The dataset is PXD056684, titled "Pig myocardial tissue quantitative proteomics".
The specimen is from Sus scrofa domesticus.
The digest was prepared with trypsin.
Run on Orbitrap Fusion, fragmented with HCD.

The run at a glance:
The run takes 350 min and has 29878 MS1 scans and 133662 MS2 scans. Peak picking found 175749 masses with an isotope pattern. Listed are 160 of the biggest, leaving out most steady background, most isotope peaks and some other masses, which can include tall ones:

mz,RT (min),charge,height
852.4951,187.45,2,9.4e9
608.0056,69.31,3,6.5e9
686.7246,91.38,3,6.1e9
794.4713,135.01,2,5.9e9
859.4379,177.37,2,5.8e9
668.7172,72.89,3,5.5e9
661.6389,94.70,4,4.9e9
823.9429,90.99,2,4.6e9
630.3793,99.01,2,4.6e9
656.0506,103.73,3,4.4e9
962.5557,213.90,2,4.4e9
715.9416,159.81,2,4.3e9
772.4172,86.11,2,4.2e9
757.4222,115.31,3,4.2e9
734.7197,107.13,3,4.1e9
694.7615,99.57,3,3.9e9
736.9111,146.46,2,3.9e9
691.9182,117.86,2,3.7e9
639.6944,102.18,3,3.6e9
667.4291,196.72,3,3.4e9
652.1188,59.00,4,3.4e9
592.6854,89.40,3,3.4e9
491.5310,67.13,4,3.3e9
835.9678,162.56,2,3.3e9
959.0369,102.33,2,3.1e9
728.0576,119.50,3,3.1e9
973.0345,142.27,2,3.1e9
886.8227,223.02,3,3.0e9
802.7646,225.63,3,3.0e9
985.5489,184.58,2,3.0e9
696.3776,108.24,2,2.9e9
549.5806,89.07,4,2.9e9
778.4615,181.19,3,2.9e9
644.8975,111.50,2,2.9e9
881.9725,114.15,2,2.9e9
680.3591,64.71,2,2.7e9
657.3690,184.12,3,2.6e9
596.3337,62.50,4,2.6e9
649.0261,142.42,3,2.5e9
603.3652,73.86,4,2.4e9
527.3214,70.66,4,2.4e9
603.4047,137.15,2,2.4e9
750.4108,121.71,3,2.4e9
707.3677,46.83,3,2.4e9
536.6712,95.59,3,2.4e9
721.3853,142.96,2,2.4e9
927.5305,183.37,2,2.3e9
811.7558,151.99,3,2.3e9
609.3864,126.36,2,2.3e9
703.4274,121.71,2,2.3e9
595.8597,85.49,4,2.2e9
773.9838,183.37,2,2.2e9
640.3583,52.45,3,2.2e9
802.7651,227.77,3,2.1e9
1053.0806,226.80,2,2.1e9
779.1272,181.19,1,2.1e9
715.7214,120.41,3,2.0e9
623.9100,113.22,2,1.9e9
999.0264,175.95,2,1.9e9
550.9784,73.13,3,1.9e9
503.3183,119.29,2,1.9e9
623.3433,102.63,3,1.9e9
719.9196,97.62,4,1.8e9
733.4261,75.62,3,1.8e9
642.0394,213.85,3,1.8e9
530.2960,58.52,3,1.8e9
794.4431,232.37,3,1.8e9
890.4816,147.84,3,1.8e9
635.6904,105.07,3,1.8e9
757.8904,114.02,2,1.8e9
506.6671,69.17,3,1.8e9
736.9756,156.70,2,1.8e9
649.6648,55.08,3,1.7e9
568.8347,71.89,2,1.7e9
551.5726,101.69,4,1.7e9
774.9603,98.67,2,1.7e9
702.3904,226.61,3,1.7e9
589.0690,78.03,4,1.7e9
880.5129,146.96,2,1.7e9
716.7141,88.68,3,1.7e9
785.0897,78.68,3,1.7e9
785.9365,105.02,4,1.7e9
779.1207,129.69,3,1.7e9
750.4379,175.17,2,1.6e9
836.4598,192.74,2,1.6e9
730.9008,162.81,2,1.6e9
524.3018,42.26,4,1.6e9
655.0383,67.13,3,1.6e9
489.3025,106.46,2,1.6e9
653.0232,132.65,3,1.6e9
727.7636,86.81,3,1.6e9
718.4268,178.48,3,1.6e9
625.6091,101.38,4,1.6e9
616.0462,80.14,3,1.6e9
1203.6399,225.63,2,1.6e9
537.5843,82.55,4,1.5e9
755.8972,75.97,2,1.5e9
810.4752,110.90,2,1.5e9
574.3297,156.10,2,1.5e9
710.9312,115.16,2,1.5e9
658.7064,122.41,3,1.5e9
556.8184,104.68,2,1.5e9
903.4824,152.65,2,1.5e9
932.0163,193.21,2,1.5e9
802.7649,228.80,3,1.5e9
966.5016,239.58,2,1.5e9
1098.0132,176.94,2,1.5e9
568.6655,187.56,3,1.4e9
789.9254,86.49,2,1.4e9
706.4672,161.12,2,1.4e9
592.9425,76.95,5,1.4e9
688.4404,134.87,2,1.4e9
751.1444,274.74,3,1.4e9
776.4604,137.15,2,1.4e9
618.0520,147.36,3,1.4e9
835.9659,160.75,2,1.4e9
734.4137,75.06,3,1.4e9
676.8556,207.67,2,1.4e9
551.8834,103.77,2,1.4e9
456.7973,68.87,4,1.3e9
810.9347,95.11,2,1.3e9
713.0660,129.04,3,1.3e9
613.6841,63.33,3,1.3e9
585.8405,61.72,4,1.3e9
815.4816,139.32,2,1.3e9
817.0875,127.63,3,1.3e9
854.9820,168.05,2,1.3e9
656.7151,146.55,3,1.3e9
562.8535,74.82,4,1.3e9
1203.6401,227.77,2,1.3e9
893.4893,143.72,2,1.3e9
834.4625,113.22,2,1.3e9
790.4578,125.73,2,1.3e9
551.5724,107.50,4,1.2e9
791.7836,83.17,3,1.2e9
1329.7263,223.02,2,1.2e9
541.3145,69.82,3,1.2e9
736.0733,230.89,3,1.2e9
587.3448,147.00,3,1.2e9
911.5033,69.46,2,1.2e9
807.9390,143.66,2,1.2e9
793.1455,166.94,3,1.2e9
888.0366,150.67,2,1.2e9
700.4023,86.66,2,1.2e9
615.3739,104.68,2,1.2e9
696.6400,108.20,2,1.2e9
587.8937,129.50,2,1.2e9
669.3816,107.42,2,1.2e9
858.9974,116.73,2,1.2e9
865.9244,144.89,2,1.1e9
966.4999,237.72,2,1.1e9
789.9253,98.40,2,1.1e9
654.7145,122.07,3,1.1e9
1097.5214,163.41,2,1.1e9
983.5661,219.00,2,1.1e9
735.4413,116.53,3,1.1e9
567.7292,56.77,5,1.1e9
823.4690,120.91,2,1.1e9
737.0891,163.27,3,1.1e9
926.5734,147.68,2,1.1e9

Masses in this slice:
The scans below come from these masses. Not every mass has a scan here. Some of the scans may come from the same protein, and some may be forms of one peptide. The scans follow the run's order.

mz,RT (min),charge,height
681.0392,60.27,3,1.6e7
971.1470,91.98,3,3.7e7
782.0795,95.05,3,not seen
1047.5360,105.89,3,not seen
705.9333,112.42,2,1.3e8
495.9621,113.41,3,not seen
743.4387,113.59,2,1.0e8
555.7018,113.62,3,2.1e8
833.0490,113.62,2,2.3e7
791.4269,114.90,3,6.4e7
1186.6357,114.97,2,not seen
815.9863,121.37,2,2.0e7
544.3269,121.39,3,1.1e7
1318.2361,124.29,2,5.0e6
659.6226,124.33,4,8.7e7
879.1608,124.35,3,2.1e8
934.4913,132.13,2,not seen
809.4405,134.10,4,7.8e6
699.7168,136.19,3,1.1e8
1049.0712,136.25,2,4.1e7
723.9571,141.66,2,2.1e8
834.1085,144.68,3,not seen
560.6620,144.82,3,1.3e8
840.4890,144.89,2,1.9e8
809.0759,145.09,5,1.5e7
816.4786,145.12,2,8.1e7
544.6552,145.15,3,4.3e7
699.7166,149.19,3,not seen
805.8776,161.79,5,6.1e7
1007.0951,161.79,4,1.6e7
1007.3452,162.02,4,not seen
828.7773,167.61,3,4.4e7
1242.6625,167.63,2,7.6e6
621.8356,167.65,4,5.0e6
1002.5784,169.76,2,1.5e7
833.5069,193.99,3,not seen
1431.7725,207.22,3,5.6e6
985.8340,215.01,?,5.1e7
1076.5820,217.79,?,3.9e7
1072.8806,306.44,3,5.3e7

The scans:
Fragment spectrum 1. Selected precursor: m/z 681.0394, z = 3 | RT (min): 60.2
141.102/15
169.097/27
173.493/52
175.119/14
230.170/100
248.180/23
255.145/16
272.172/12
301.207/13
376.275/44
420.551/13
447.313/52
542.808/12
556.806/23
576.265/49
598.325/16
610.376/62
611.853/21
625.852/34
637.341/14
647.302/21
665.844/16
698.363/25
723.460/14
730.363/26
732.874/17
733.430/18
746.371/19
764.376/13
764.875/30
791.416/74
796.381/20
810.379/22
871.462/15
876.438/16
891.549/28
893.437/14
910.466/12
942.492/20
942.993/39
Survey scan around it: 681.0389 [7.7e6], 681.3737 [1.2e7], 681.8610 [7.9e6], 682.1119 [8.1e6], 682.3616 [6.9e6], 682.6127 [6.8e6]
Interpreted peaks: 175.119: y1, 272.172: y2, 637.341: y6, 791.416: y8, 733.430: y12++, 301.207: b1, 576.265: b3, 647.302: b4, 746.371: b5, 893.437: b6, 625.852: b7++, 255.145: y2-NH3, 230.170: intact tag
Peptide call: [TMT6plex]-AC[Carbamidomethyl]DAVFK[TMT6plex]PGPPGNPR - firm, 99%
From: Titin (A0A8D1CN76)

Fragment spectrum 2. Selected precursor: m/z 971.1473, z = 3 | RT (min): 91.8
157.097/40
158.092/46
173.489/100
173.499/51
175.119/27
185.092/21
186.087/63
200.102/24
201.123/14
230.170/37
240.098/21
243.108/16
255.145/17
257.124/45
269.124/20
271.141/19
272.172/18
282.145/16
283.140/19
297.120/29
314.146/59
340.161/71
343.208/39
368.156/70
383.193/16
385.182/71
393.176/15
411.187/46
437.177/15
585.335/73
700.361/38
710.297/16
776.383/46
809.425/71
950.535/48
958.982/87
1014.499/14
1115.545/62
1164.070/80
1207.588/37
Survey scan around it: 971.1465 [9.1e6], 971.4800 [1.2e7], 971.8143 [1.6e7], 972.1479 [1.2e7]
Interpreted peaks: 175.119: y1, 272.172: y2, 343.208: y3, 585.335: y5, 700.361: y6, 809.425: y12++, 958.982: y15++, 1115.545: y18++, 1207.588: y20++, 186.087: b2, 257.124: b3, 314.146: b4, 385.182: b5, 255.145: y2-NH3, 1014.499: y16-H2O++, 240.098: b3-NH3, 297.120: b4-NH3, 368.156: b5-NH3, 158.092: a2, 157.097: int SP-CO, 185.092: int SP, 200.102: int AAG, 201.123: int IS, 271.141: int AAGA, 282.145: int SPP, 411.187: int PPSE, 230.170: intact tag
Peptide call: NAAGAISPPSEPSDAITC[Carbamidomethyl]K[TMT6plex]DDIEAPR - firm, 99%
From: Titin (A0A8D1CN76)

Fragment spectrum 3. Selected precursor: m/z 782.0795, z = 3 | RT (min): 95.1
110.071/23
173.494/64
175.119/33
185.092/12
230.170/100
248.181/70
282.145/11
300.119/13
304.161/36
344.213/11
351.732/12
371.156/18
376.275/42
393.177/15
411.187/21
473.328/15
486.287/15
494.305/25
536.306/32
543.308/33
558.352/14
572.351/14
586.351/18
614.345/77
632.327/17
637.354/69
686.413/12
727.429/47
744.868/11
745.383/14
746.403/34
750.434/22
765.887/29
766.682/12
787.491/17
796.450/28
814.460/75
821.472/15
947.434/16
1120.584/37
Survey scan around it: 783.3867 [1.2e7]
Interpreted peaks: 376.275: y1, 536.306: y2, 637.354: y3, 750.434: y4, 821.472: y5, 1120.584: y8, 765.887: y12++, 344.213: b1, 486.287: b3, 543.308: b4, 614.345: b5, 727.429: b6, 814.460: b7, 796.450: b7-H2O, 586.351: a5, 185.092: int SP, 282.145: int SPP, 300.119: int PSD, 371.156: int PSDA, 411.187: int PPSE, 230.170: intact tag
Peptide call: [TMT6plex]-NAAGAISPPSEPSDAITC[Carbamidomethyl]K[TMT6plex] - firm, 99%
From: Titin (A0A8D1CN76)

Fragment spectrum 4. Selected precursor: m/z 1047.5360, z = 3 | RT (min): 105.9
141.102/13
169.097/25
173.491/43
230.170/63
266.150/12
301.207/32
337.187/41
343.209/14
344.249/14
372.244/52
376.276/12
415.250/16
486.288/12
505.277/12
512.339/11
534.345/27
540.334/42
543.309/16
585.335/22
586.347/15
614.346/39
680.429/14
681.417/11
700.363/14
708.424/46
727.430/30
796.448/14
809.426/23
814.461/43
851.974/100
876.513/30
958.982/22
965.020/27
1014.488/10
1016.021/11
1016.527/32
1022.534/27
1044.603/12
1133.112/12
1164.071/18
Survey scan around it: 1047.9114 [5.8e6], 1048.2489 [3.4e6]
Against scan 2, this peptide measures about 229.17 Da heavier. The peaks in common include scan 2's y3, y5, y6, y12++ and y15++. Shifted by that mass: scan 2's b2 to 415.250, b3 to 486.288, b4 to 543.309, b5 to 614.346.
Interpreted peaks: 343.209: y3, 585.335: y5, 700.363: y6, 809.426: y12++, 958.982: y15++, 1164.071: y19++, 415.250: b2, 486.288: b3, 543.309: b4, 614.346: b5, 727.430: b6, 814.461: b7, 796.448: b7-H2O, 586.347: a5, 230.170: intact tag
Peptide call: [TMT6plex]-NAAGAISPPSEPSDAITC[Carbamidomethyl]K[TMT6plex]DDIEAPR - good, 90%
From: Titin (A0A8D1CN76)
Likely interfering peptide: [TMT6plex]-AAPAPAPAPAPAPEPPK[TMT6plex]EPEFDASK[TMT6plex] (3+), giving 372.244: b2, 376.276: y1, 534.345: y3, 540.334: b4, 708.424: b6, 876.513: b8, 1022.534: y7, 1044.603: b10

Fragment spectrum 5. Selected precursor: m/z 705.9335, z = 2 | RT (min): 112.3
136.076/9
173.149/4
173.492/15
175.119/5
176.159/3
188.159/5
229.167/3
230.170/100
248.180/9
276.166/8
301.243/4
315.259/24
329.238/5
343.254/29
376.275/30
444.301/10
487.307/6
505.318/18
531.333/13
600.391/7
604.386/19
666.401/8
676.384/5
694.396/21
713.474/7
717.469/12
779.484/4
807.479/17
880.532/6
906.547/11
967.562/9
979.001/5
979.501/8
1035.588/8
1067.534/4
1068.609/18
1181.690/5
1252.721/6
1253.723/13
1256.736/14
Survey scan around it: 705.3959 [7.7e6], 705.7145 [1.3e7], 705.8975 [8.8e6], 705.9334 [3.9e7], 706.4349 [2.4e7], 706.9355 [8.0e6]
Interpreted peaks: 376.275: y1, 505.318: y2, 604.386: y3, 717.469: y4, 880.532: y5, 967.562: y6, 1068.609: y7, 343.254: b1, 444.301: b2, 531.333: b3, 694.396: b4, 807.479: b5, 906.547: b6, 1035.588: b7, 487.307: y2-H2O, 676.384: b4-H2O, 315.259: a1, 666.401: a4, 779.484: a5, 136.076: Y immonium, 230.170: intact tag
Peptide call: [TMT6plex]-ITSYIVEK[TMT6plex] - firm, 99%
From: Titin (A0A8D1CN76)

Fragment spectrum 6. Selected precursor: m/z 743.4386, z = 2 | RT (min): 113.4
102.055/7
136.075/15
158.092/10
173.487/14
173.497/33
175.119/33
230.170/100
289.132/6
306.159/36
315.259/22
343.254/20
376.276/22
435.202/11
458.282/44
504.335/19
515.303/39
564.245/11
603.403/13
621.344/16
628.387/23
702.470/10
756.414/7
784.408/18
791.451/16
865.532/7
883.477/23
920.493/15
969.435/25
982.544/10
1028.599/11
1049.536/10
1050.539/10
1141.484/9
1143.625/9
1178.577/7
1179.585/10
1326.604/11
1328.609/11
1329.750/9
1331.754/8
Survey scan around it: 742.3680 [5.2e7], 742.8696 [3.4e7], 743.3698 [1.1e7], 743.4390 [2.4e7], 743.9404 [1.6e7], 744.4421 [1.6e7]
Interpreted peaks: 376.276: y1, 504.335: y2, 603.403: y3, 702.470: y4, 865.532: y5, 1028.599: y6, 1143.625: y7, 343.254: b1, 458.282: b2, 621.344: b3, 784.408: b4, 883.477: b5, 982.544: b6, 315.259: a1, 756.414: a4, 136.075: Y immonium, 230.170: intact tag
Peptide call: [TMT6plex]-IDYYVVQK[TMT6plex] - firm, 99%
From: Titin (A0A8D1CN76)
Likely interfering peptide: [TMT6plex]-LGDLYEEEMR (2+), giving 175.119: y1, 306.159: y2, 435.202: y3, 515.303: b3, 564.245: y4, 628.387: b4, 791.451: b5, 920.493: b6, 969.435: y7, 1049.536: b7, 1141.484: y9, 1178.577: b8

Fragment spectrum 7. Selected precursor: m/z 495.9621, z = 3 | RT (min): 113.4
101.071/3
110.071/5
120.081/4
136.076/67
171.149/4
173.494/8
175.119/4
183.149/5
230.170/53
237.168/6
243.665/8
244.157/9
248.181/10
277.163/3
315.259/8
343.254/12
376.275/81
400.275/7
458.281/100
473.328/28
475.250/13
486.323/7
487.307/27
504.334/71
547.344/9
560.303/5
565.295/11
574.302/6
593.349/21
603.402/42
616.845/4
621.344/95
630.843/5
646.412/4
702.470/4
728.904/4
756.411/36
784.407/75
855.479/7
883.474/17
The same neutral mass as scan 6, in a different charge state and at about the same time. Recurring here: that scan's b2, b3, b4, b5, y1, y2, y3 and y4.
Interpreted peaks: 376.275: y1, 504.334: y2, 603.402: y3, 702.470: y4, 343.254: b1, 458.281: b2, 621.344: b3, 784.407: b4, 883.474: b5, 486.323: y2-H2O, 487.307: y2-NH3, 244.157: y2-NH3++, 315.259: a1, 593.349: a3, 756.411: a4, 855.479: a5, 101.071: Q immonium, 136.076: Y immonium, 230.170: intact tag
Peptide call: [TMT6plex]-IDYYVVQK[TMT6plex] - firm, 99%
From: Titin (A0A8D1CN76)

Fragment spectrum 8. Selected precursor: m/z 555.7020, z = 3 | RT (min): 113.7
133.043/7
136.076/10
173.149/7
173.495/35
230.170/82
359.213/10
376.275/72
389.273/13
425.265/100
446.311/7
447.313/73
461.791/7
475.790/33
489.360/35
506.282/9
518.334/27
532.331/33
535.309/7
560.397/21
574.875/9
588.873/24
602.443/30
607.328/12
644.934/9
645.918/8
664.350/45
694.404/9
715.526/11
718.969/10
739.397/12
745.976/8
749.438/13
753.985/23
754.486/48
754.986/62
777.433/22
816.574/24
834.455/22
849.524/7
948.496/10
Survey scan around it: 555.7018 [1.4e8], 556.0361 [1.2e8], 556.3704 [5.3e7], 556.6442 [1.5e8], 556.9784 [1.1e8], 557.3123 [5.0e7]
Interpreted peaks: 376.275: y1, 489.360: y2, 602.443: y3, 715.526: y4, 816.574: y5, 644.934: y7++, 849.524: b3, 425.265: b3++, 475.790: b4++, 532.331: b5++, 588.873: b6++, 230.170: intact tag
Peptide call: [TMT6plex]-FK[TMT6plex]DTIILK[TMT6plex] - firm, 99%
From: Titin (A0A8D1CN76)
Likely interfering peptide: [TMT6plex]-EFTGLGNC[Carbamidomethyl]LAK[TMT6plex] (3+), giving 447.313: y2, 506.282: b2, 560.397: y3, 607.328: b3, 664.350: b4, 777.433: b5, 834.455: b6, 948.496: b7

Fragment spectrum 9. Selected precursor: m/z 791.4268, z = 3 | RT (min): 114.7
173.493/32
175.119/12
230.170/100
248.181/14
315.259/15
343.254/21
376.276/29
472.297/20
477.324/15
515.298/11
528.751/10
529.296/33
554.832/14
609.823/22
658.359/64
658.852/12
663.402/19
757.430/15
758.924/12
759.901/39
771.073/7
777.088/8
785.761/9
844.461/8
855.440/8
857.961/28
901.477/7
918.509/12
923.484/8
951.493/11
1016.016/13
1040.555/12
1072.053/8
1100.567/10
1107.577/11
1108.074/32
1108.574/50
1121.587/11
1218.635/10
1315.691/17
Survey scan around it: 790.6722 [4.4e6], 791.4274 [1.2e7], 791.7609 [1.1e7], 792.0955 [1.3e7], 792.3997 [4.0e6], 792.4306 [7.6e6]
Interpreted peaks: 376.276: y1, 477.324: y2, 663.402: y3, 923.484: y5, 1121.587: y7, 1218.635: y8, 609.823: y8++, 1315.691: y9, 857.961: y13++, 343.254: b1, 472.297: b2, 658.359: b4, 757.430: b5, 844.461: b6, 901.477: b7, 529.296: b8++, 855.440: b14++, 1040.555: b8-NH3, 315.259: a1, 230.170: intact tag
Peptide call: [TMT6plex]-LEADVSGRPPPTMEWTK[TMT6plex] - firm, 99%
From: Titin (A0A8D1CN76)

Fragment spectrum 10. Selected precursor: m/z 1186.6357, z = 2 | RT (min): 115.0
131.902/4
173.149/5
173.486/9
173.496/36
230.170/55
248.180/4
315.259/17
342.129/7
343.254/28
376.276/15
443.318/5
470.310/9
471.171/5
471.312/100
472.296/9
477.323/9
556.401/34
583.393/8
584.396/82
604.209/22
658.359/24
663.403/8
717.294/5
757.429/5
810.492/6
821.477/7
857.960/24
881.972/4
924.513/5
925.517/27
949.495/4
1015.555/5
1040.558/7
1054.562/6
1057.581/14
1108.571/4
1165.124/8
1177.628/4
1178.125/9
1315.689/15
The same neutral mass as scan 9, in a different charge state and at about the same time. Recurring here: scan 9's b2, b4, b5, y1, y2, y3, y9 and y13++.
Interpreted peaks: 376.276: y1, 477.323: y2, 663.403: y3, 1315.689: y9, 857.960: y13++, 343.254: b1, 472.296: b2, 658.359: b4, 757.429: b5, 1057.581: b8, 1040.558: b8-NH3, 315.259: a1, 1177.628: p-H2O++, 1178.125: p-NH3++, 230.170: intact tag
Peptide call: [TMT6plex]-LEADVSGRPPPTMEWTK[TMT6plex] - firm, 99%
From: Titin (A0A8D1CN76)

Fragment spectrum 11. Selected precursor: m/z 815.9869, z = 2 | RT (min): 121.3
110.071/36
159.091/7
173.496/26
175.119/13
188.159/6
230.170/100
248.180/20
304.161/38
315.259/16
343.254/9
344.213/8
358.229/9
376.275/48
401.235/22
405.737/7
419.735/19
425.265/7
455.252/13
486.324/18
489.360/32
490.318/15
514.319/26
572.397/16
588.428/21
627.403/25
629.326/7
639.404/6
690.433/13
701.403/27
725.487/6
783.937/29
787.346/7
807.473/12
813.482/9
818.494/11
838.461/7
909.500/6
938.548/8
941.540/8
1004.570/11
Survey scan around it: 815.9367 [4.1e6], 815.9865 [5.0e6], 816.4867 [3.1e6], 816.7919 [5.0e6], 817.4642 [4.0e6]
Interpreted peaks: 376.275: y1, 490.318: y2, 690.433: y4, 818.494: y5, 1004.570: y6, 344.213: b1, 401.235: b2, 514.319: b3, 627.403: b4, 813.482: b5, 941.540: b6, 486.324: a3, 807.473: p-NH3++, 159.091: W immonium, 230.170: intact tag
Peptide call: [TMT6plex]-NGILWQTVNK[TMT6plex] - firm, 99%
From: Titin (A0A8D1CN76)

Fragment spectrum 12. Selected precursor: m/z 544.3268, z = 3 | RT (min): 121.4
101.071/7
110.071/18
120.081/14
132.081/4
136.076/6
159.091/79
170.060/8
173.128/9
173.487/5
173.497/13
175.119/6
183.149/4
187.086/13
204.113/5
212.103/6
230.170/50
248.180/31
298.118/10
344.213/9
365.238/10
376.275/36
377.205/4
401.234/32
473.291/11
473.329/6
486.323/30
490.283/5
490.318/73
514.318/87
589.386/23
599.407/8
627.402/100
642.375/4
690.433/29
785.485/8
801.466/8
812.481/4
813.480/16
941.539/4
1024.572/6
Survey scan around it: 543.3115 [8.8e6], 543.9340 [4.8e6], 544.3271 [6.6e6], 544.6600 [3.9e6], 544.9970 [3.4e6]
The same neutral mass as scan 11, in a different charge state and at about the same time. Shared peaks include that scan's b2, b3, b4, b5, b6, y1, y2 and y4.
Interpreted peaks: 376.275: y1, 490.318: y2, 589.386: y3, 690.433: y4, 344.213: b1, 401.234: b2, 514.318: b3, 627.402: b4, 813.480: b5, 941.539: b6, 473.291: y2-NH3, 801.466: y5-NH3, 1024.572: b7-H2O, 486.323: a3, 599.407: a4, 785.485: a5, 101.071: Q immonium, 159.091: W immonium, 230.170: intact tag
Peptide call: [TMT6plex]-NGILWQTVNK[TMT6plex] - firm, 99%
From: Titin (A0A8D1CN76)

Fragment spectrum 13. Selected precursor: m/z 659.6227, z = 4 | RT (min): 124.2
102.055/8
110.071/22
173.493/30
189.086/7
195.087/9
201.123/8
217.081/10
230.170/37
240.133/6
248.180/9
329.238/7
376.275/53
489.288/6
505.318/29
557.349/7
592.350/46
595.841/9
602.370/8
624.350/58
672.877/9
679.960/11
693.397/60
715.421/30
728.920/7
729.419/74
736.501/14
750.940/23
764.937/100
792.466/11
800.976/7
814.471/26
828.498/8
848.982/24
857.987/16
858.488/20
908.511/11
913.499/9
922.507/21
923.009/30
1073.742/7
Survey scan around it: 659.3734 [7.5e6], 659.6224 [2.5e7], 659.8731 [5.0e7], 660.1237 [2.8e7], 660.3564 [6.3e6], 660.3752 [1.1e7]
Interpreted peaks: 376.275: y1, 505.318: y2, 592.350: y3, 693.397: y4, 792.466: y5, 329.238: b1, 557.349: b3, 595.841: b9++, 624.350: b10++, 672.877: b11++, 729.419: b12++, 764.937: b13++, 814.471: b14++, 857.987: b15++, 922.507: b16++, 848.982: b15-H2O++, 189.086: int TS, 201.123: int VT, 217.081: int SE, 102.055: E immonium, 230.170: intact tag, 858.488: b15++ isotope, 923.009: b16++ isotope
Peptide call: [TMT6plex]-VLDRPGPPEGPLAVSEVTSEK[TMT6plex] - firm, 99%
From: Titin (A0A8D1CN76)

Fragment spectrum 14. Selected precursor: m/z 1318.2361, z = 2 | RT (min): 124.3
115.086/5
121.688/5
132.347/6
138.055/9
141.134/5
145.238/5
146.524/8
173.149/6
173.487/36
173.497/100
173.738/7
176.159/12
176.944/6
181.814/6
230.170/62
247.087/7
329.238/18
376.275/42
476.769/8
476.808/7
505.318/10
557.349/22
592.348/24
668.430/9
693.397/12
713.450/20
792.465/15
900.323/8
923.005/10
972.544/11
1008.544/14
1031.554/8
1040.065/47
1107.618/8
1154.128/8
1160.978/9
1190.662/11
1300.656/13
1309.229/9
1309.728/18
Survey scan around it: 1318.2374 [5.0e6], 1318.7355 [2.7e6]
The same neutral mass as scan 13, in a different charge state and at about the same time. The peaks in common include that scan's b1, b3, y1, y2, y3, y4 and y5.
Interpreted peaks: 376.275: y1, 505.318: y2, 592.348: y3, 693.397: y4, 792.465: y5, 1008.544: y7, 1107.618: y8, 1040.065: y18++, 1154.128: y20++, 329.238: b1, 557.349: b3, 713.450: b4, 1190.662: b9, 1031.554: y18-NH3++, 1309.229: p-H2O++, 1309.728: p-NH3++, 230.170: intact tag
Peptide call: [TMT6plex]-VLDRPGPPEGPLAVSEVTSEK[TMT6plex] - firm, 99%
From: Titin (A0A8D1CN76)

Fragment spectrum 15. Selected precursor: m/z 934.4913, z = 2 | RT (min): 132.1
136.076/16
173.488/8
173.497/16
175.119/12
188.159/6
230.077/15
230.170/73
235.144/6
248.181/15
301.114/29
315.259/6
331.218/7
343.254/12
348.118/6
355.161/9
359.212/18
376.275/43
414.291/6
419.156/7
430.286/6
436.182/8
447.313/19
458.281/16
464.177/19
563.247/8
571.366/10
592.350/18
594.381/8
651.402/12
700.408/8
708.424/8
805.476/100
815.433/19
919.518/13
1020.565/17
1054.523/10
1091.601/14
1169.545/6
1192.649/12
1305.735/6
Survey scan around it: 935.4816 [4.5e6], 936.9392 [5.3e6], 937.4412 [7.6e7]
Interpreted peaks: 376.275: y1, 447.313: y2, 594.381: y3, 651.402: y4, 708.424: y5, 805.476: y6, 919.518: y7, 1020.565: y8, 1091.601: y9, 1192.649: y10, 1305.735: y11, 230.077: b3, 301.114: b4, 464.177: b5, 563.247: b6, 430.286: y2-NH3, 436.182: a5, 136.076: Y immonium, 230.170: intact tag
Peptide call: DGGAYVLTATNPGGFAK[TMT6plex] - firm, 99%
From: Titin (A0A8D1CN76)

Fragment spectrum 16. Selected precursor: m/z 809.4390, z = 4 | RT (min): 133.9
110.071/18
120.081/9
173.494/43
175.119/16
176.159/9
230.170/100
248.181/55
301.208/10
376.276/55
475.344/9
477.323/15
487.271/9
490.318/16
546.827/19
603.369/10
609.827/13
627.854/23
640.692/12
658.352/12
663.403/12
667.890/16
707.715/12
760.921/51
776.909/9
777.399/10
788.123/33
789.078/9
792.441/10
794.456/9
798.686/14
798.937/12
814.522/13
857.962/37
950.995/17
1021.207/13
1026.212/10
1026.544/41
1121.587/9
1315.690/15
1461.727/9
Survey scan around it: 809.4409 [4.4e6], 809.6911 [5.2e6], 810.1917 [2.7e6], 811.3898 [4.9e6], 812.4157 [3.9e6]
Compared with scan 9, the neutral mass is about 862.47 Da heavier. Shared peaks include that scan's y1, y2, y3, y7, y8++, y9 and y13++.
Interpreted peaks: 376.276: y1, 477.323: y2, 663.403: y3, 792.441: y4, 1121.587: y7, 609.827: y8++, 1315.690: y9, 658.352: y9++, 857.962: y13++, 950.995: y15++, 301.208: b1, 487.271: b3, 546.827: b6++, 603.369: b7++, 667.890: b8++, 760.921: b10++, 640.692: b14+++, 120.081: F immonium, 230.170: intact tag
Peptide call: [TMT6plex]-AGETFK[TMT6plex]LEADVSGRPPPTMEWTK[TMT6plex] - firm, 99%
From: Titin (A0A8D1CN76)

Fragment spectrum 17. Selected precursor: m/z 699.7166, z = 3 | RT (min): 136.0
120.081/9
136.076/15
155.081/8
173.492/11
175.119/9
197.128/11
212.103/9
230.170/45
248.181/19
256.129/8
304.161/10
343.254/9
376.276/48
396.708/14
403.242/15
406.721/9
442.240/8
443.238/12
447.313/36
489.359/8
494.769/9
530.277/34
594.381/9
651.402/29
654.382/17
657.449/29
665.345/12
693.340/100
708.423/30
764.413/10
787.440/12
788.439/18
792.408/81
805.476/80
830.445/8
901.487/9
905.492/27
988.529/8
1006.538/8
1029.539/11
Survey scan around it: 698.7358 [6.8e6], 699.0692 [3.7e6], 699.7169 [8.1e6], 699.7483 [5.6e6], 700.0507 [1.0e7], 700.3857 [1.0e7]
Compared with scan 15, the neutral mass is about 229.16 Da heavier. Recurring here: that scan's y1, y2, y3, y4, y5 and y6. Moved by the same mass: that scan's b4 to 530.277, b5 to 693.340, b6 to 792.408.
Interpreted peaks: 376.276: y1, 447.313: y2, 594.381: y3, 651.402: y4, 708.423: y5, 805.476: y6, 403.242: y6++, 530.277: b4, 693.340: b5, 792.408: b6, 905.492: b7, 1006.538: b8, 988.529: b8-H2O, 665.345: a5, 764.413: a6, 155.081: int PG, 212.103: int NP, 120.081: F immonium, 136.076: Y immonium, 230.170: intact tag
Peptide call: [TMT6plex]-DGGAYVLTATNPGGFAK[TMT6plex] - firm, 99%
From: Titin (A0A8D1CN76)

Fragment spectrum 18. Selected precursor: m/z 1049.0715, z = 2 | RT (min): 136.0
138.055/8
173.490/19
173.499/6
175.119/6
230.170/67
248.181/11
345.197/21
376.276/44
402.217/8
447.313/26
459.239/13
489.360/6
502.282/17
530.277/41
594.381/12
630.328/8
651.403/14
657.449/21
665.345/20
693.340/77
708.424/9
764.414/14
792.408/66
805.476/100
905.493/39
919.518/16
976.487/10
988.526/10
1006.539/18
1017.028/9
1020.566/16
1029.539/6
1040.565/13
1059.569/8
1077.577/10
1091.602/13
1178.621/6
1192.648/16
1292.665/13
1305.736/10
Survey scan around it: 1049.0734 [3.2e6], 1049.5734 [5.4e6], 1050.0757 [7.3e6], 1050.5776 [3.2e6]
Same neutral mass as scan 17, at another charge and at about the same time. Recurring here: that scan's b7, b8, y1, y2, y3, y4, y5 and y6.
Interpreted peaks: 376.276: y1, 447.313: y2, 594.381: y3, 651.403: y4, 708.424: y5, 805.476: y6, 919.518: y7, 1020.566: y8, 1091.602: y9, 1192.648: y10, 1305.736: y11, 345.197: b1, 402.217: b2, 459.239: b3, 530.277: b4, 693.340: b5, 792.408: b6, 905.493: b7, 1006.539: b8, 1077.577: b9, 1178.621: b10, 1292.665: b11, 988.526: b8-H2O, 1059.569: b9-H2O, 502.282: a4, 665.345: a5, 764.414: a6, 1040.565: p-NH3++, 230.170: intact tag
Peptide call: [TMT6plex]-DGGAYVLTATNPGGFAK[TMT6plex] - firm, 99%
From: Titin (A0A8D1CN76)

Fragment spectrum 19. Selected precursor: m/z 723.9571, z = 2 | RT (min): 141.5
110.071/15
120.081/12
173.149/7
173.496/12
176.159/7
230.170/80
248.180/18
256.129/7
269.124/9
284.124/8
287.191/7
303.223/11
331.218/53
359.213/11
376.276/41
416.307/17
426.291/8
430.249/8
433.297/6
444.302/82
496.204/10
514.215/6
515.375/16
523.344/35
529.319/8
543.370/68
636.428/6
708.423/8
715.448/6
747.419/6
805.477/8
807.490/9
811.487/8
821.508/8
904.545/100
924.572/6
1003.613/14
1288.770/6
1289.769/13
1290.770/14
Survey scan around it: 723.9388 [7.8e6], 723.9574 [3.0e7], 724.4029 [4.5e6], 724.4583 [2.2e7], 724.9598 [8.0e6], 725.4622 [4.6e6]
Interpreted peaks: 376.276: y1, 523.344: y2, 636.428: y3, 807.490: y5, 904.545: y6, 1003.613: y7, 331.218: b1, 444.302: b2, 543.370: b3, 811.487: b6, 924.572: b7, 426.291: b2-H2O, 303.223: a1, 416.307: a2, 515.375: a3, 715.448: p-NH3++, 269.124: int PGN, 120.081: F immonium, 230.170: intact tag
Peptide call: [TMT6plex]-TIVPGNIFK[TMT6plex] - firm, 99%
From: Titin (A0A8D1CN76)

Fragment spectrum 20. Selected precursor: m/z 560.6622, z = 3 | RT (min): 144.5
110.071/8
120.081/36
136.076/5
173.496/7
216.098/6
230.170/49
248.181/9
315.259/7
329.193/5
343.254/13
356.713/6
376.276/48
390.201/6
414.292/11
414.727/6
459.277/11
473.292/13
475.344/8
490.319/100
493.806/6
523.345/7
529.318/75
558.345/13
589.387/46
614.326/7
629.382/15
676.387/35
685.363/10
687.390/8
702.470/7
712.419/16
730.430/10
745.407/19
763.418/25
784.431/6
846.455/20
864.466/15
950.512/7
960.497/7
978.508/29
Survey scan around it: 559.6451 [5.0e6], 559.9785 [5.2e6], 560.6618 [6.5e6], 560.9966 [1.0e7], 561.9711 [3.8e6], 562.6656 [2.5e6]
Interpreted peaks: 376.276: y1, 490.319: y2, 589.387: y3, 702.470: y4, 343.254: b1, 414.292: b2, 529.318: b3, 676.387: b4, 763.418: b5, 864.466: b6, 978.508: b7, 473.292: y2-NH3, 745.407: b5-H2O, 846.455: b6-H2O, 960.497: b7-H2O, 315.259: a1, 950.512: a7, 216.098: int TN, 120.081: F immonium, 230.170: intact tag
Peptide call: [TMT6plex]-IADFSTNLVNK[TMT6plex] - firm, 99%
From: Titin (A0A8D1CN76)

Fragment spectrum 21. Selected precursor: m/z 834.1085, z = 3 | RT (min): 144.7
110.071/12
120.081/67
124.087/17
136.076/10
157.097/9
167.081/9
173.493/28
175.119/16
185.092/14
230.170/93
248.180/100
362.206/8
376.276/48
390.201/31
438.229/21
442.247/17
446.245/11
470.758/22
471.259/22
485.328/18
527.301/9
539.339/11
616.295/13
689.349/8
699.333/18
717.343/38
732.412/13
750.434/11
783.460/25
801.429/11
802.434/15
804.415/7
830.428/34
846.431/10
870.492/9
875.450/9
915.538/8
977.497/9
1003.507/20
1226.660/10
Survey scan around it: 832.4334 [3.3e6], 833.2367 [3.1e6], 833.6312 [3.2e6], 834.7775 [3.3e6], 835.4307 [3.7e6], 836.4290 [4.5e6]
Interpreted peaks: 376.276: y1, 539.339: y2, 783.460: y4, 870.492: y5, 1226.660: y9, 804.415: b5, 875.450: b6, 1003.507: b8, 120.081: F immonium, 136.076: Y immonium, 230.170: intact tag
Peptide call: [TMT6plex]-IM[Oxidation]AENAAGISAPSATSPFYK[TMT6plex] - good, 90%
From: Titin (A0A8D1CN76)

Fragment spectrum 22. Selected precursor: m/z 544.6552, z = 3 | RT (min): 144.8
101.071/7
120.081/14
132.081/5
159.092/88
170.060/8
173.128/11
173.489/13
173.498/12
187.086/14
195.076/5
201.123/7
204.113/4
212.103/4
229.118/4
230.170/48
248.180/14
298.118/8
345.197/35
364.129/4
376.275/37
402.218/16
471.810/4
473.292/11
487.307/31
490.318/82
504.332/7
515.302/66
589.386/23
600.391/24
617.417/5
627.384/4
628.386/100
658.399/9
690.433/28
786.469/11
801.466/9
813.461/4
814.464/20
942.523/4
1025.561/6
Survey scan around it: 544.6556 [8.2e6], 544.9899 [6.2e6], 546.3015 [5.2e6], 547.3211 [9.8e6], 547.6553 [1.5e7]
Relative to scan 11, the neutral mass is about 0.98 Da heavier. Shared peaks include that scan's y1, y2 and y4. Shifted by that mass: that scan's b1 to 345.197, b2 to 402.218, b3 to 515.302, b4 to 628.386, b5 to 814.464.
Interpreted peaks: 376.275: y1, 490.318: y2, 589.386: y3, 690.433: y4, 345.197: b1, 402.218: b2, 515.302: b3, 628.386: b4, 814.464: b5, 942.523: b6, 473.292: y2-NH3, 801.466: y5-NH3, 1025.561: b7-H2O, 487.307: a3, 600.391: a4, 786.469: a5, 173.128: int TV-CO, 201.123: int TV, 101.071: Q immonium, 159.092: W immonium, 230.170: intact tag
Peptide call: [TMT6plex]-N[Deamidated]GILWQTVNK[TMT6plex] - firm, 99%
From: Titin (A0A8D1CN76)

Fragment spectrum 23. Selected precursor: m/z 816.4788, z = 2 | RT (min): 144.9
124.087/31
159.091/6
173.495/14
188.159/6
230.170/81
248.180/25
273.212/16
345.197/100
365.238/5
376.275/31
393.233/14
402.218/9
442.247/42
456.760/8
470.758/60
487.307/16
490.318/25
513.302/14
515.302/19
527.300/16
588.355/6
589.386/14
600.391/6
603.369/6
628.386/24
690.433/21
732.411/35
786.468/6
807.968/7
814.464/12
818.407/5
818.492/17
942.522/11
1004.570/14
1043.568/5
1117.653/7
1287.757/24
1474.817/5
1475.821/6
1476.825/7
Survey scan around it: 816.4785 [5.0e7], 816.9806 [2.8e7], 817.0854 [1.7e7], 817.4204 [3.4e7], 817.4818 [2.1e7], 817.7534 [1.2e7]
Same neutral mass as scan 22, at another charge and at about the same time. Recurring here: scan 22's b3, b4, b5, b6, y1, y2, y3 and y4.
Interpreted peaks: 376.275: y1, 490.318: y2, 589.386: y3, 690.433: y4, 818.492: y5, 1004.570: y6, 1117.653: y7, 1287.757: y9, 345.197: b1, 402.218: b2, 515.302: b3, 628.386: b4, 814.464: b5, 942.522: b6, 1043.568: b7, 487.307: a3, 600.391: a4, 786.468: a5, 807.968: p-NH3++, 159.091: W immonium, 230.170: intact tag
Peptide call: [TMT6plex]-N[Deamidated]GILWQTVNK[TMT6plex] - firm, 99%
From: Titin (A0A8D1CN76)

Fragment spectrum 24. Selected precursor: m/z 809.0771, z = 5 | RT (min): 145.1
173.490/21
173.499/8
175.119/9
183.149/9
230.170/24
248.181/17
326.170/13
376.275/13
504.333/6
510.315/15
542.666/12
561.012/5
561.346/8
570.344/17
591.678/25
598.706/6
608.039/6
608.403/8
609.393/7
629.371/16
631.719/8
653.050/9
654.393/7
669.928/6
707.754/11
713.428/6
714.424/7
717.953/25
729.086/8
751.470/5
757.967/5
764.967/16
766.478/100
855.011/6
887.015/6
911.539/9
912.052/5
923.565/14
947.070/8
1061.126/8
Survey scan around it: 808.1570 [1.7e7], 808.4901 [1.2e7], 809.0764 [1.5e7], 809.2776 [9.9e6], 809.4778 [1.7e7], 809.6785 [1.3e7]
Interpreted peaks: 175.119: y1, 713.428: y6, 923.565: y8, 717.953: y11++, 766.478: y12++, 608.403: b5++, 764.967: b8++, 510.315: b8+++, 542.666: b9+++, 887.015: b10++, 591.678: b10+++, 629.371: b11+++, 653.050: b12+++, 729.086: b14+++, 757.967: y12-NH3++, 326.170: int LDP, 609.393: int PPGK[TMT6plex], 230.170: intact tag
Peptide call: [TMT6plex]-SK[TMT6plex]PSK[TMT6plex]PSEPM[Oxidation]LALDPIDPPGK[TMT6plex]PIPLNITR - good, 90%
From: Titin (A0A8D1CN76)

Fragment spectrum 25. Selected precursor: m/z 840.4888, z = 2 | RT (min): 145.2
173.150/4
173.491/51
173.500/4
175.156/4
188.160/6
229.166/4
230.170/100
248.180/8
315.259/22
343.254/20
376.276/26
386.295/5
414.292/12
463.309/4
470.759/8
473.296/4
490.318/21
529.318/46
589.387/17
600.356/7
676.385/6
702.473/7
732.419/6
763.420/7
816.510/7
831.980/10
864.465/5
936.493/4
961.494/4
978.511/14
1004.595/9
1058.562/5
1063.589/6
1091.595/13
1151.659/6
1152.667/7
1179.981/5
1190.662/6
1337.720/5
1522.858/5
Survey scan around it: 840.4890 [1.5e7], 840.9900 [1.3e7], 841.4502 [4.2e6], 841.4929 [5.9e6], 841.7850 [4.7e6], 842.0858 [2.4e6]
The same neutral mass as scan 20, in a different charge state. Recurring here: that scan's b4, b5, b6, b7, y1, y2, y3 and y4.
Interpreted peaks: 376.276: y1, 490.318: y2, 589.387: y3, 702.473: y4, 816.510: y5, 1004.595: y7, 1151.659: y8, 1337.720: y10, 343.254: b1, 414.292: b2, 529.318: b3, 676.385: b4, 763.420: b5, 864.465: b6, 978.511: b7, 1091.595: b8, 1190.662: b9, 473.296: y2-NH3, 315.259: a1, 386.295: a2, 831.980: p-NH3++, 230.170: intact tag, 1152.667: y8 isotope
Peptide call: [TMT6plex]-IADFSTNLVNK[TMT6plex] - firm, 99%
From: Titin (A0A8D1CN76)

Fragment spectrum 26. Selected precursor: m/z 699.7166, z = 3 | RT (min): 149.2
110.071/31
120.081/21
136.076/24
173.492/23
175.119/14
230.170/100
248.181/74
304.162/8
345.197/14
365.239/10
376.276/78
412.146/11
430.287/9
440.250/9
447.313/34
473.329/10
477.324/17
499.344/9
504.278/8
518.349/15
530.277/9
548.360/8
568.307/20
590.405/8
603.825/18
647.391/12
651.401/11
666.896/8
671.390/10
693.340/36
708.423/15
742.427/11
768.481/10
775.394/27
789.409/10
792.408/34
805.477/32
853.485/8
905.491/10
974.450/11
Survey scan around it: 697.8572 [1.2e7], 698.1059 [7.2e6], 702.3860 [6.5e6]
The same precursor as scan 17, but 13 min later. Recurring here: that scan's b5, b6, b7, y1, y2, y4, y5 and y6.
Interpreted peaks: 376.276: y1, 447.313: y2, 651.401: y4, 708.423: y5, 805.477: y6, 345.197: b1, 530.277: b4, 693.340: b5, 792.408: b6, 905.491: b7, 430.287: y2-NH3, 120.081: F immonium, 136.076: Y immonium, 230.170: intact tag
Peptide call: [TMT6plex]-DGGAYVLTATNPGGFAK[TMT6plex] - firm, 99%
From: Titin (A0A8D1CN76)

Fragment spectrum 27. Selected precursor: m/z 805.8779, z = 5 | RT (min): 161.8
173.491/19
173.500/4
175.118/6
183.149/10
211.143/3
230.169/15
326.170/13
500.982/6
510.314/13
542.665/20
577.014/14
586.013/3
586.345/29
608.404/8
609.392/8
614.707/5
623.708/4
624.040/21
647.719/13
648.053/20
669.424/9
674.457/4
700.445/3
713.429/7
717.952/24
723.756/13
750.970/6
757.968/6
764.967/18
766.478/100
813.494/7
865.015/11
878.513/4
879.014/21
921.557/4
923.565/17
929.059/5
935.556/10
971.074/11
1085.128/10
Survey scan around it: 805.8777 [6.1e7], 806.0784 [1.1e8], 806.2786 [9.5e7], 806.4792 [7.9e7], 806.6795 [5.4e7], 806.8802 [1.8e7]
Compared with scan 24, this peptide measures about 16.00 Da lighter. Shared peaks include scan 24's b8++, b8+++, b9+++, y1, y6, y8, y11++ and y12++. Moved by the same mass, divided by the ion's charge: that scan's b10++ to 879.014, b10+++ to 586.345, b11+++ to 624.040, b12+++ to 647.719, b14+++ to 723.756.
Interpreted peaks: 175.118: y1, 713.429: y6, 923.565: y8, 669.424: y10++, 717.952: y11++, 766.478: y12++, 929.059: y15++, 674.457: b2, 608.404: b5++, 700.445: b7++, 764.967: b8++, 510.314: b8+++, 813.494: b9++, 542.665: b9+++, 879.014: b10++, 586.345: b10+++, 935.556: b11++, 624.040: b11+++, 971.074: b12++, 647.719: b12+++, 1085.128: b14++, 723.756: b14+++, 757.968: y12-NH3++, 183.149: int PI-CO, 211.143: int PI, 326.170: int LDP, 609.392: int PPGK[TMT6plex], 230.169: intact tag, 648.053: b12+++ isotope
Peptide call: [TMT6plex]-SK[TMT6plex]PSK[TMT6plex]PSEPMLALDPIDPPGK[TMT6plex]PIPLNITR - firm, 99%
From: Titin (A0A8D1CN76)

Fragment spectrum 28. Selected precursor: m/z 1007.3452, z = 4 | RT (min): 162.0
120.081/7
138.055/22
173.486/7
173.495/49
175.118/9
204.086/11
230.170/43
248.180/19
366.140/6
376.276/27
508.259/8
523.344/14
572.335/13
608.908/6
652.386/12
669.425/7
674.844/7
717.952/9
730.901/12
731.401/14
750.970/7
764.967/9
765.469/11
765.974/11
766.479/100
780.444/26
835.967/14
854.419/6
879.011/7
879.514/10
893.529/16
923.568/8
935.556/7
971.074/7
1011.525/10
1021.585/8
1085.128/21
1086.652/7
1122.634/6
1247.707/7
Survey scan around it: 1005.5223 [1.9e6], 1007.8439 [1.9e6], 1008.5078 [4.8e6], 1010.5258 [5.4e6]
Interpreted peaks: 175.118: y1, 923.568: y8, 669.425: y10++, 717.952: y11++, 766.479: y12++, 764.967: b8++, 879.011: b10++, 935.556: b11++, 971.074: b12++, 1085.128: b14++, 1247.707: b17++, 230.170: intact tag, 765.469: b8++ isotope, 765.974: b8++ 2nd isotope, 879.514: b10++ isotope
Peptide call: [TMT6plex]-SK[TMT6plex]PSK[TMT6plex]PSEPMLALDPIDPPGK[TMT6plex]PIPLNITR isolated at M+1 - good, 90%
From: Titin (A0A8D1CN76)

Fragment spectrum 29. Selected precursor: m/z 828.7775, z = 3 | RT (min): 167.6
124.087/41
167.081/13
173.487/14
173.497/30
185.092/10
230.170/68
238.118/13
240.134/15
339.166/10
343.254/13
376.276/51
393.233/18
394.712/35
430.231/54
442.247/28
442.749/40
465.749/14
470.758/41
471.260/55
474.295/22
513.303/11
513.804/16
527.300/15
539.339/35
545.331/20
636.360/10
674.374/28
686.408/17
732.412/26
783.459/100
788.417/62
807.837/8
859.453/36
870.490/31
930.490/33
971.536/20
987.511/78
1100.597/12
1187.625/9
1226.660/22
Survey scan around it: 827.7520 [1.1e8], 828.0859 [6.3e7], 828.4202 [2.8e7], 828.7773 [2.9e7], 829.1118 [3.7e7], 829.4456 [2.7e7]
Compared with scan 21, this peptide measures about 15.99 Da lighter. Shared peaks include that scan's y1, y2, y4, y5 and y9. Moved by the same mass: scan 21's b5 to 788.417, b6 to 859.453, b8 to 987.511.
Interpreted peaks: 376.276: y1, 539.339: y2, 686.408: y3, 783.459: y4, 870.490: y5, 971.536: y6, 1226.660: y9, 343.254: b1, 474.295: b2, 545.331: b3, 674.374: b4, 788.417: b5, 859.453: b6, 930.490: b7, 987.511: b8, 1100.597: b9, 1187.625: b10, 167.081: int PS-H2O, 185.092: int PS, 230.170: intact tag
Peptide call: [TMT6plex]-IMAENAAGISAPSATSPFYK[TMT6plex] - firm, 99%
From: Titin (A0A8D1CN76)

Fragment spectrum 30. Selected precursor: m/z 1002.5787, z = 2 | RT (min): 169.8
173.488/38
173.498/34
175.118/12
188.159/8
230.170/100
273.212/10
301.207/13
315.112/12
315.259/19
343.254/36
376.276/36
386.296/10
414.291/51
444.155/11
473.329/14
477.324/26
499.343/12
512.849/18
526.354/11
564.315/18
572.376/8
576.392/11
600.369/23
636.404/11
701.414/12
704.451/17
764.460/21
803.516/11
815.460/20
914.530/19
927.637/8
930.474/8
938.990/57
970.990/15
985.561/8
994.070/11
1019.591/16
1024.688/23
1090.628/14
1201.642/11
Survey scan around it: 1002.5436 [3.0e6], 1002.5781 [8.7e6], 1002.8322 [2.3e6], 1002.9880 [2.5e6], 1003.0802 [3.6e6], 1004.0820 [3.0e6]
Interpreted peaks: 376.276: y1, 477.324: y2, 576.392: y3, 704.451: y4, 803.516: y5, 1019.591: y7, 1090.628: y8, 343.254: b1, 414.291: b2, 600.369: b3, 701.414: b4, 815.460: b5, 914.530: b6, 985.561: b7, 1201.642: b9, 315.259: a1, 386.296: a2, 572.376: a3, 994.070: p-NH3++, 230.170: intact tag
Peptide call: [TMT6plex]-LAWTNVASEVQVTK[TMT6plex] - firm, 99%
From: Titin (A0A8D1CN76)

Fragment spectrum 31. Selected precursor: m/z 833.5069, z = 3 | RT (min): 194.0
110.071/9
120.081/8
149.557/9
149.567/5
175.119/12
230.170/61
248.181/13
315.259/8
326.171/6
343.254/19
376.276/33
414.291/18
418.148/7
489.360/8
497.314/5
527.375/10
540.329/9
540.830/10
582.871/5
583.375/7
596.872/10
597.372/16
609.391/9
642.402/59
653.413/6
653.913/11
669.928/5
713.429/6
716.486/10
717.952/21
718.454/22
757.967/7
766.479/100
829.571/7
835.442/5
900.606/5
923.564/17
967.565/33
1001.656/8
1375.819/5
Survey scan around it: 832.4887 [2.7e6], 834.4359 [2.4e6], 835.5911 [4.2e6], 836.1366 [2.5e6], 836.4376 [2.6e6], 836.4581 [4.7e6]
Against scan 27, this peptide measures about 1526.85 Da lighter. Shared peaks include scan 27's y1, y6, y8, y11++ and y12++.
Interpreted peaks: 175.119: y1, 713.429: y6, 923.564: y8, 717.952: y11++, 766.479: y12++, 343.254: b1, 414.291: b2, 527.375: b3, 642.402: b4, 967.565: b7, 757.967: y12-NH3++, 315.259: a1, 326.171: int LDP, 609.391: int PPGK[TMT6plex], 230.170: intact tag, 718.454: y11++ isotope
Peptide call: [TMT6plex]-LALDPIDPPGK[TMT6plex]PIPLNITR - firm, 99%
From: Titin (A0A8D1CN76)

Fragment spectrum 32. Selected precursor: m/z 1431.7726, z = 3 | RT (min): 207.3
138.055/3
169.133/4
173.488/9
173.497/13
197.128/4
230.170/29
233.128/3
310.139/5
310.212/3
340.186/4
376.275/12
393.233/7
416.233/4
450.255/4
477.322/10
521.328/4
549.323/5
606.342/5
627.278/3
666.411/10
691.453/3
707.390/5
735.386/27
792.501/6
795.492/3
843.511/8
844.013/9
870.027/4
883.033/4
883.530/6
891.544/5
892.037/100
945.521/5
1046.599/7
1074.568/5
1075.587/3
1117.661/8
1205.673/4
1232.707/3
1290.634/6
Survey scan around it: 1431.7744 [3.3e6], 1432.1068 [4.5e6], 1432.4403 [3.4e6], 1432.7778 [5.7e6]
Interpreted peaks: 376.275: y1, 477.322: y2, 691.453: y4, 792.501: y5, 1117.661: y8, 843.511: y11++, 892.037: y12++, 1046.599: y15++, 393.233: b1, 450.255: b2, 549.323: b3, 606.342: b4, 735.386: b5, 945.521: b7, 1074.568: b8, 1290.634: b10, 883.033: y12-H2O++, 883.530: y12-NH3++, 521.328: a3, 707.390: a5, 169.133: int PV-CO, 197.128: int PV, 310.139: int PPD, 310.212: int PVL, 340.186: int EPL, 627.278: int PYGPPD, 666.411: int PPK[TMT6plex]N, 230.170: intact tag, 844.013: y11++ isotope
Peptide call: [TMT6plex]-YGVGEPLESEPVLAVDPYGPPDPPK[TMT6plex]NPEVTTITK[TMT6plex] - good, 90%
From: Titin (A0A8D1CN76)

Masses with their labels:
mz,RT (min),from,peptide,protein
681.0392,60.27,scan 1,[TMT6plex]-AC[Carbamidomethyl]DAVFK[TMT6plex]PGPPGNPR,Titin (A0A8D1CN76)
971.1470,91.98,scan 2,NAAGAISPPSEPSDAITC[Carbamidomethyl]K[TMT6plex]DDIEAPR,Titin (A0A8D1CN76)
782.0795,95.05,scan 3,[TMT6plex]-NAAGAISPPSEPSDAITC[Carbamidomethyl]K[TMT6plex],Titin (A0A8D1CN76)
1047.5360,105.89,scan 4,[TMT6plex]-NAAGAISPPSEPSDAITC[Carbamidomethyl]K[TMT6plex]DDIEAPR,Titin (A0A8D1CN76)
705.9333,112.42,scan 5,[TMT6plex]-ITSYIVEK[TMT6plex],Titin (A0A8D1CN76)
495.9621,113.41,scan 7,[TMT6plex]-IDYYVVQK[TMT6plex],Titin (A0A8D1CN76)
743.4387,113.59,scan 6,[TMT6plex]-IDYYVVQK[TMT6plex],Titin (A0A8D1CN76)
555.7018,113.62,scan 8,[TMT6plex]-FK[TMT6plex]DTIILK[TMT6plex],Titin (A0A8D1CN76)
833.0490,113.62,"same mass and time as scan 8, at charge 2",[TMT6plex]-FK[TMT6plex]DTIILK[TMT6plex],Titin (A0A8D1CN76)
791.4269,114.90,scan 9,[TMT6plex]-LEADVSGRPPPTMEWTK[TMT6plex],Titin (A0A8D1CN76)
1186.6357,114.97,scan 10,[TMT6plex]-LEADVSGRPPPTMEWTK[TMT6plex],Titin (A0A8D1CN76)
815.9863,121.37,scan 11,[TMT6plex]-NGILWQTVNK[TMT6plex],Titin (A0A8D1CN76)
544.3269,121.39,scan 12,[TMT6plex]-NGILWQTVNK[TMT6plex],Titin (A0A8D1CN76)
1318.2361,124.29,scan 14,[TMT6plex]-VLDRPGPPEGPLAVSEVTSEK[TMT6plex],Titin (A0A8D1CN76)
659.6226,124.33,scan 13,[TMT6plex]-VLDRPGPPEGPLAVSEVTSEK[TMT6plex],Titin (A0A8D1CN76)
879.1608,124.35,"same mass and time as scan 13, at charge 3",[TMT6plex]-VLDRPGPPEGPLAVSEVTSEK[TMT6plex],Titin (A0A8D1CN76)
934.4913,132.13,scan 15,DGGAYVLTATNPGGFAK[TMT6plex],Titin (A0A8D1CN76)
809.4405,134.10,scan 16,[TMT6plex]-AGETFK[TMT6plex]LEADVSGRPPPTMEWTK[TMT6plex],Titin (A0A8D1CN76)
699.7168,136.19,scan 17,[TMT6plex]-DGGAYVLTATNPGGFAK[TMT6plex],Titin (A0A8D1CN76)
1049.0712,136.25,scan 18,[TMT6plex]-DGGAYVLTATNPGGFAK[TMT6plex],Titin (A0A8D1CN76)
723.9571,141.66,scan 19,[TMT6plex]-TIVPGNIFK[TMT6plex],Titin (A0A8D1CN76)
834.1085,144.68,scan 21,[TMT6plex]-IM[Oxidation]AENAAGISAPSATSPFYK[TMT6plex],Titin (A0A8D1CN76)
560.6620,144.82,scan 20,[TMT6plex]-IADFSTNLVNK[TMT6plex],Titin (A0A8D1CN76)
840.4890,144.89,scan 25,[TMT6plex]-IADFSTNLVNK[TMT6plex],Titin (A0A8D1CN76)
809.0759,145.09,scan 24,[TMT6plex]-SK[TMT6plex]PSK[TMT6plex]PSEPM[Oxidation]LALDPIDPPGK[TMT6plex]PIPLNITR,Titin (A0A8D1CN76)
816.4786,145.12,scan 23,[TMT6plex]-N[Deamidated]GILWQTVNK[TMT6plex],Titin (A0A8D1CN76)
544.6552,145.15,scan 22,[TMT6plex]-N[Deamidated]GILWQTVNK[TMT6plex],Titin (A0A8D1CN76)
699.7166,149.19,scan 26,[TMT6plex]-DGGAYVLTATNPGGFAK[TMT6plex],Titin (A0A8D1CN76)
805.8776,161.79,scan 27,[TMT6plex]-SK[TMT6plex]PSK[TMT6plex]PSEPMLALDPIDPPGK[TMT6plex]PIPLNITR,Titin (A0A8D1CN76)
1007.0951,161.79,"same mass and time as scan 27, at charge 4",[TMT6plex]-SK[TMT6plex]PSK[TMT6plex]PSEPMLALDPIDPPGK[TMT6plex]PIPLNITR,Titin (A0A8D1CN76)
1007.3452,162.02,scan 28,[TMT6plex]-SK[TMT6plex]PSK[TMT6plex]PSEPMLALDPIDPPGK[TMT6plex]PIPLNITR isolated at M+1,Titin (A0A8D1CN76)
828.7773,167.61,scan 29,[TMT6plex]-IMAENAAGISAPSATSPFYK[TMT6plex],Titin (A0A8D1CN76)
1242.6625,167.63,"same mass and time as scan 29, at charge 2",[TMT6plex]-IMAENAAGISAPSATSPFYK[TMT6plex],Titin (A0A8D1CN76)
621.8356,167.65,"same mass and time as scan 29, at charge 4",[TMT6plex]-IMAENAAGISAPSATSPFYK[TMT6plex],Titin (A0A8D1CN76)
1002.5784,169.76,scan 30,[TMT6plex]-LAWTNVASEVQVTK[TMT6plex],Titin (A0A8D1CN76)
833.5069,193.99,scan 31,[TMT6plex]-LALDPIDPPGK[TMT6plex]PIPLNITR,Titin (A0A8D1CN76)
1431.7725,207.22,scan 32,[TMT6plex]-YGVGEPLESEPVLAVDPYGPPDPPK[TMT6plex]NPEVTTITK[TMT6plex],Titin (A0A8D1CN76)
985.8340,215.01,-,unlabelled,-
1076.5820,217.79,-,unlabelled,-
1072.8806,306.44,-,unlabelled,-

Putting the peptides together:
- Scans 1, 2, 3, 4, 5, 6, 7, 8, 9, 10, 11, 12, 13, 14, 15, 16, 17, 18, 19, 20, 21, 22, 23, 24, 25, 26, 27, 28, 29, 30, 31 and 32: 18 peptides of Titin (A0A8D1CN76). These scans cover residues 14898-14916, 14939-14967, 14985-14992, 15032-15057, 15064-15094, 15109-15119, 15125-15141, 15148-15168, 15184-15191, 15197-15210, 15232-15265 and 15326-15360 of its 27023 residues.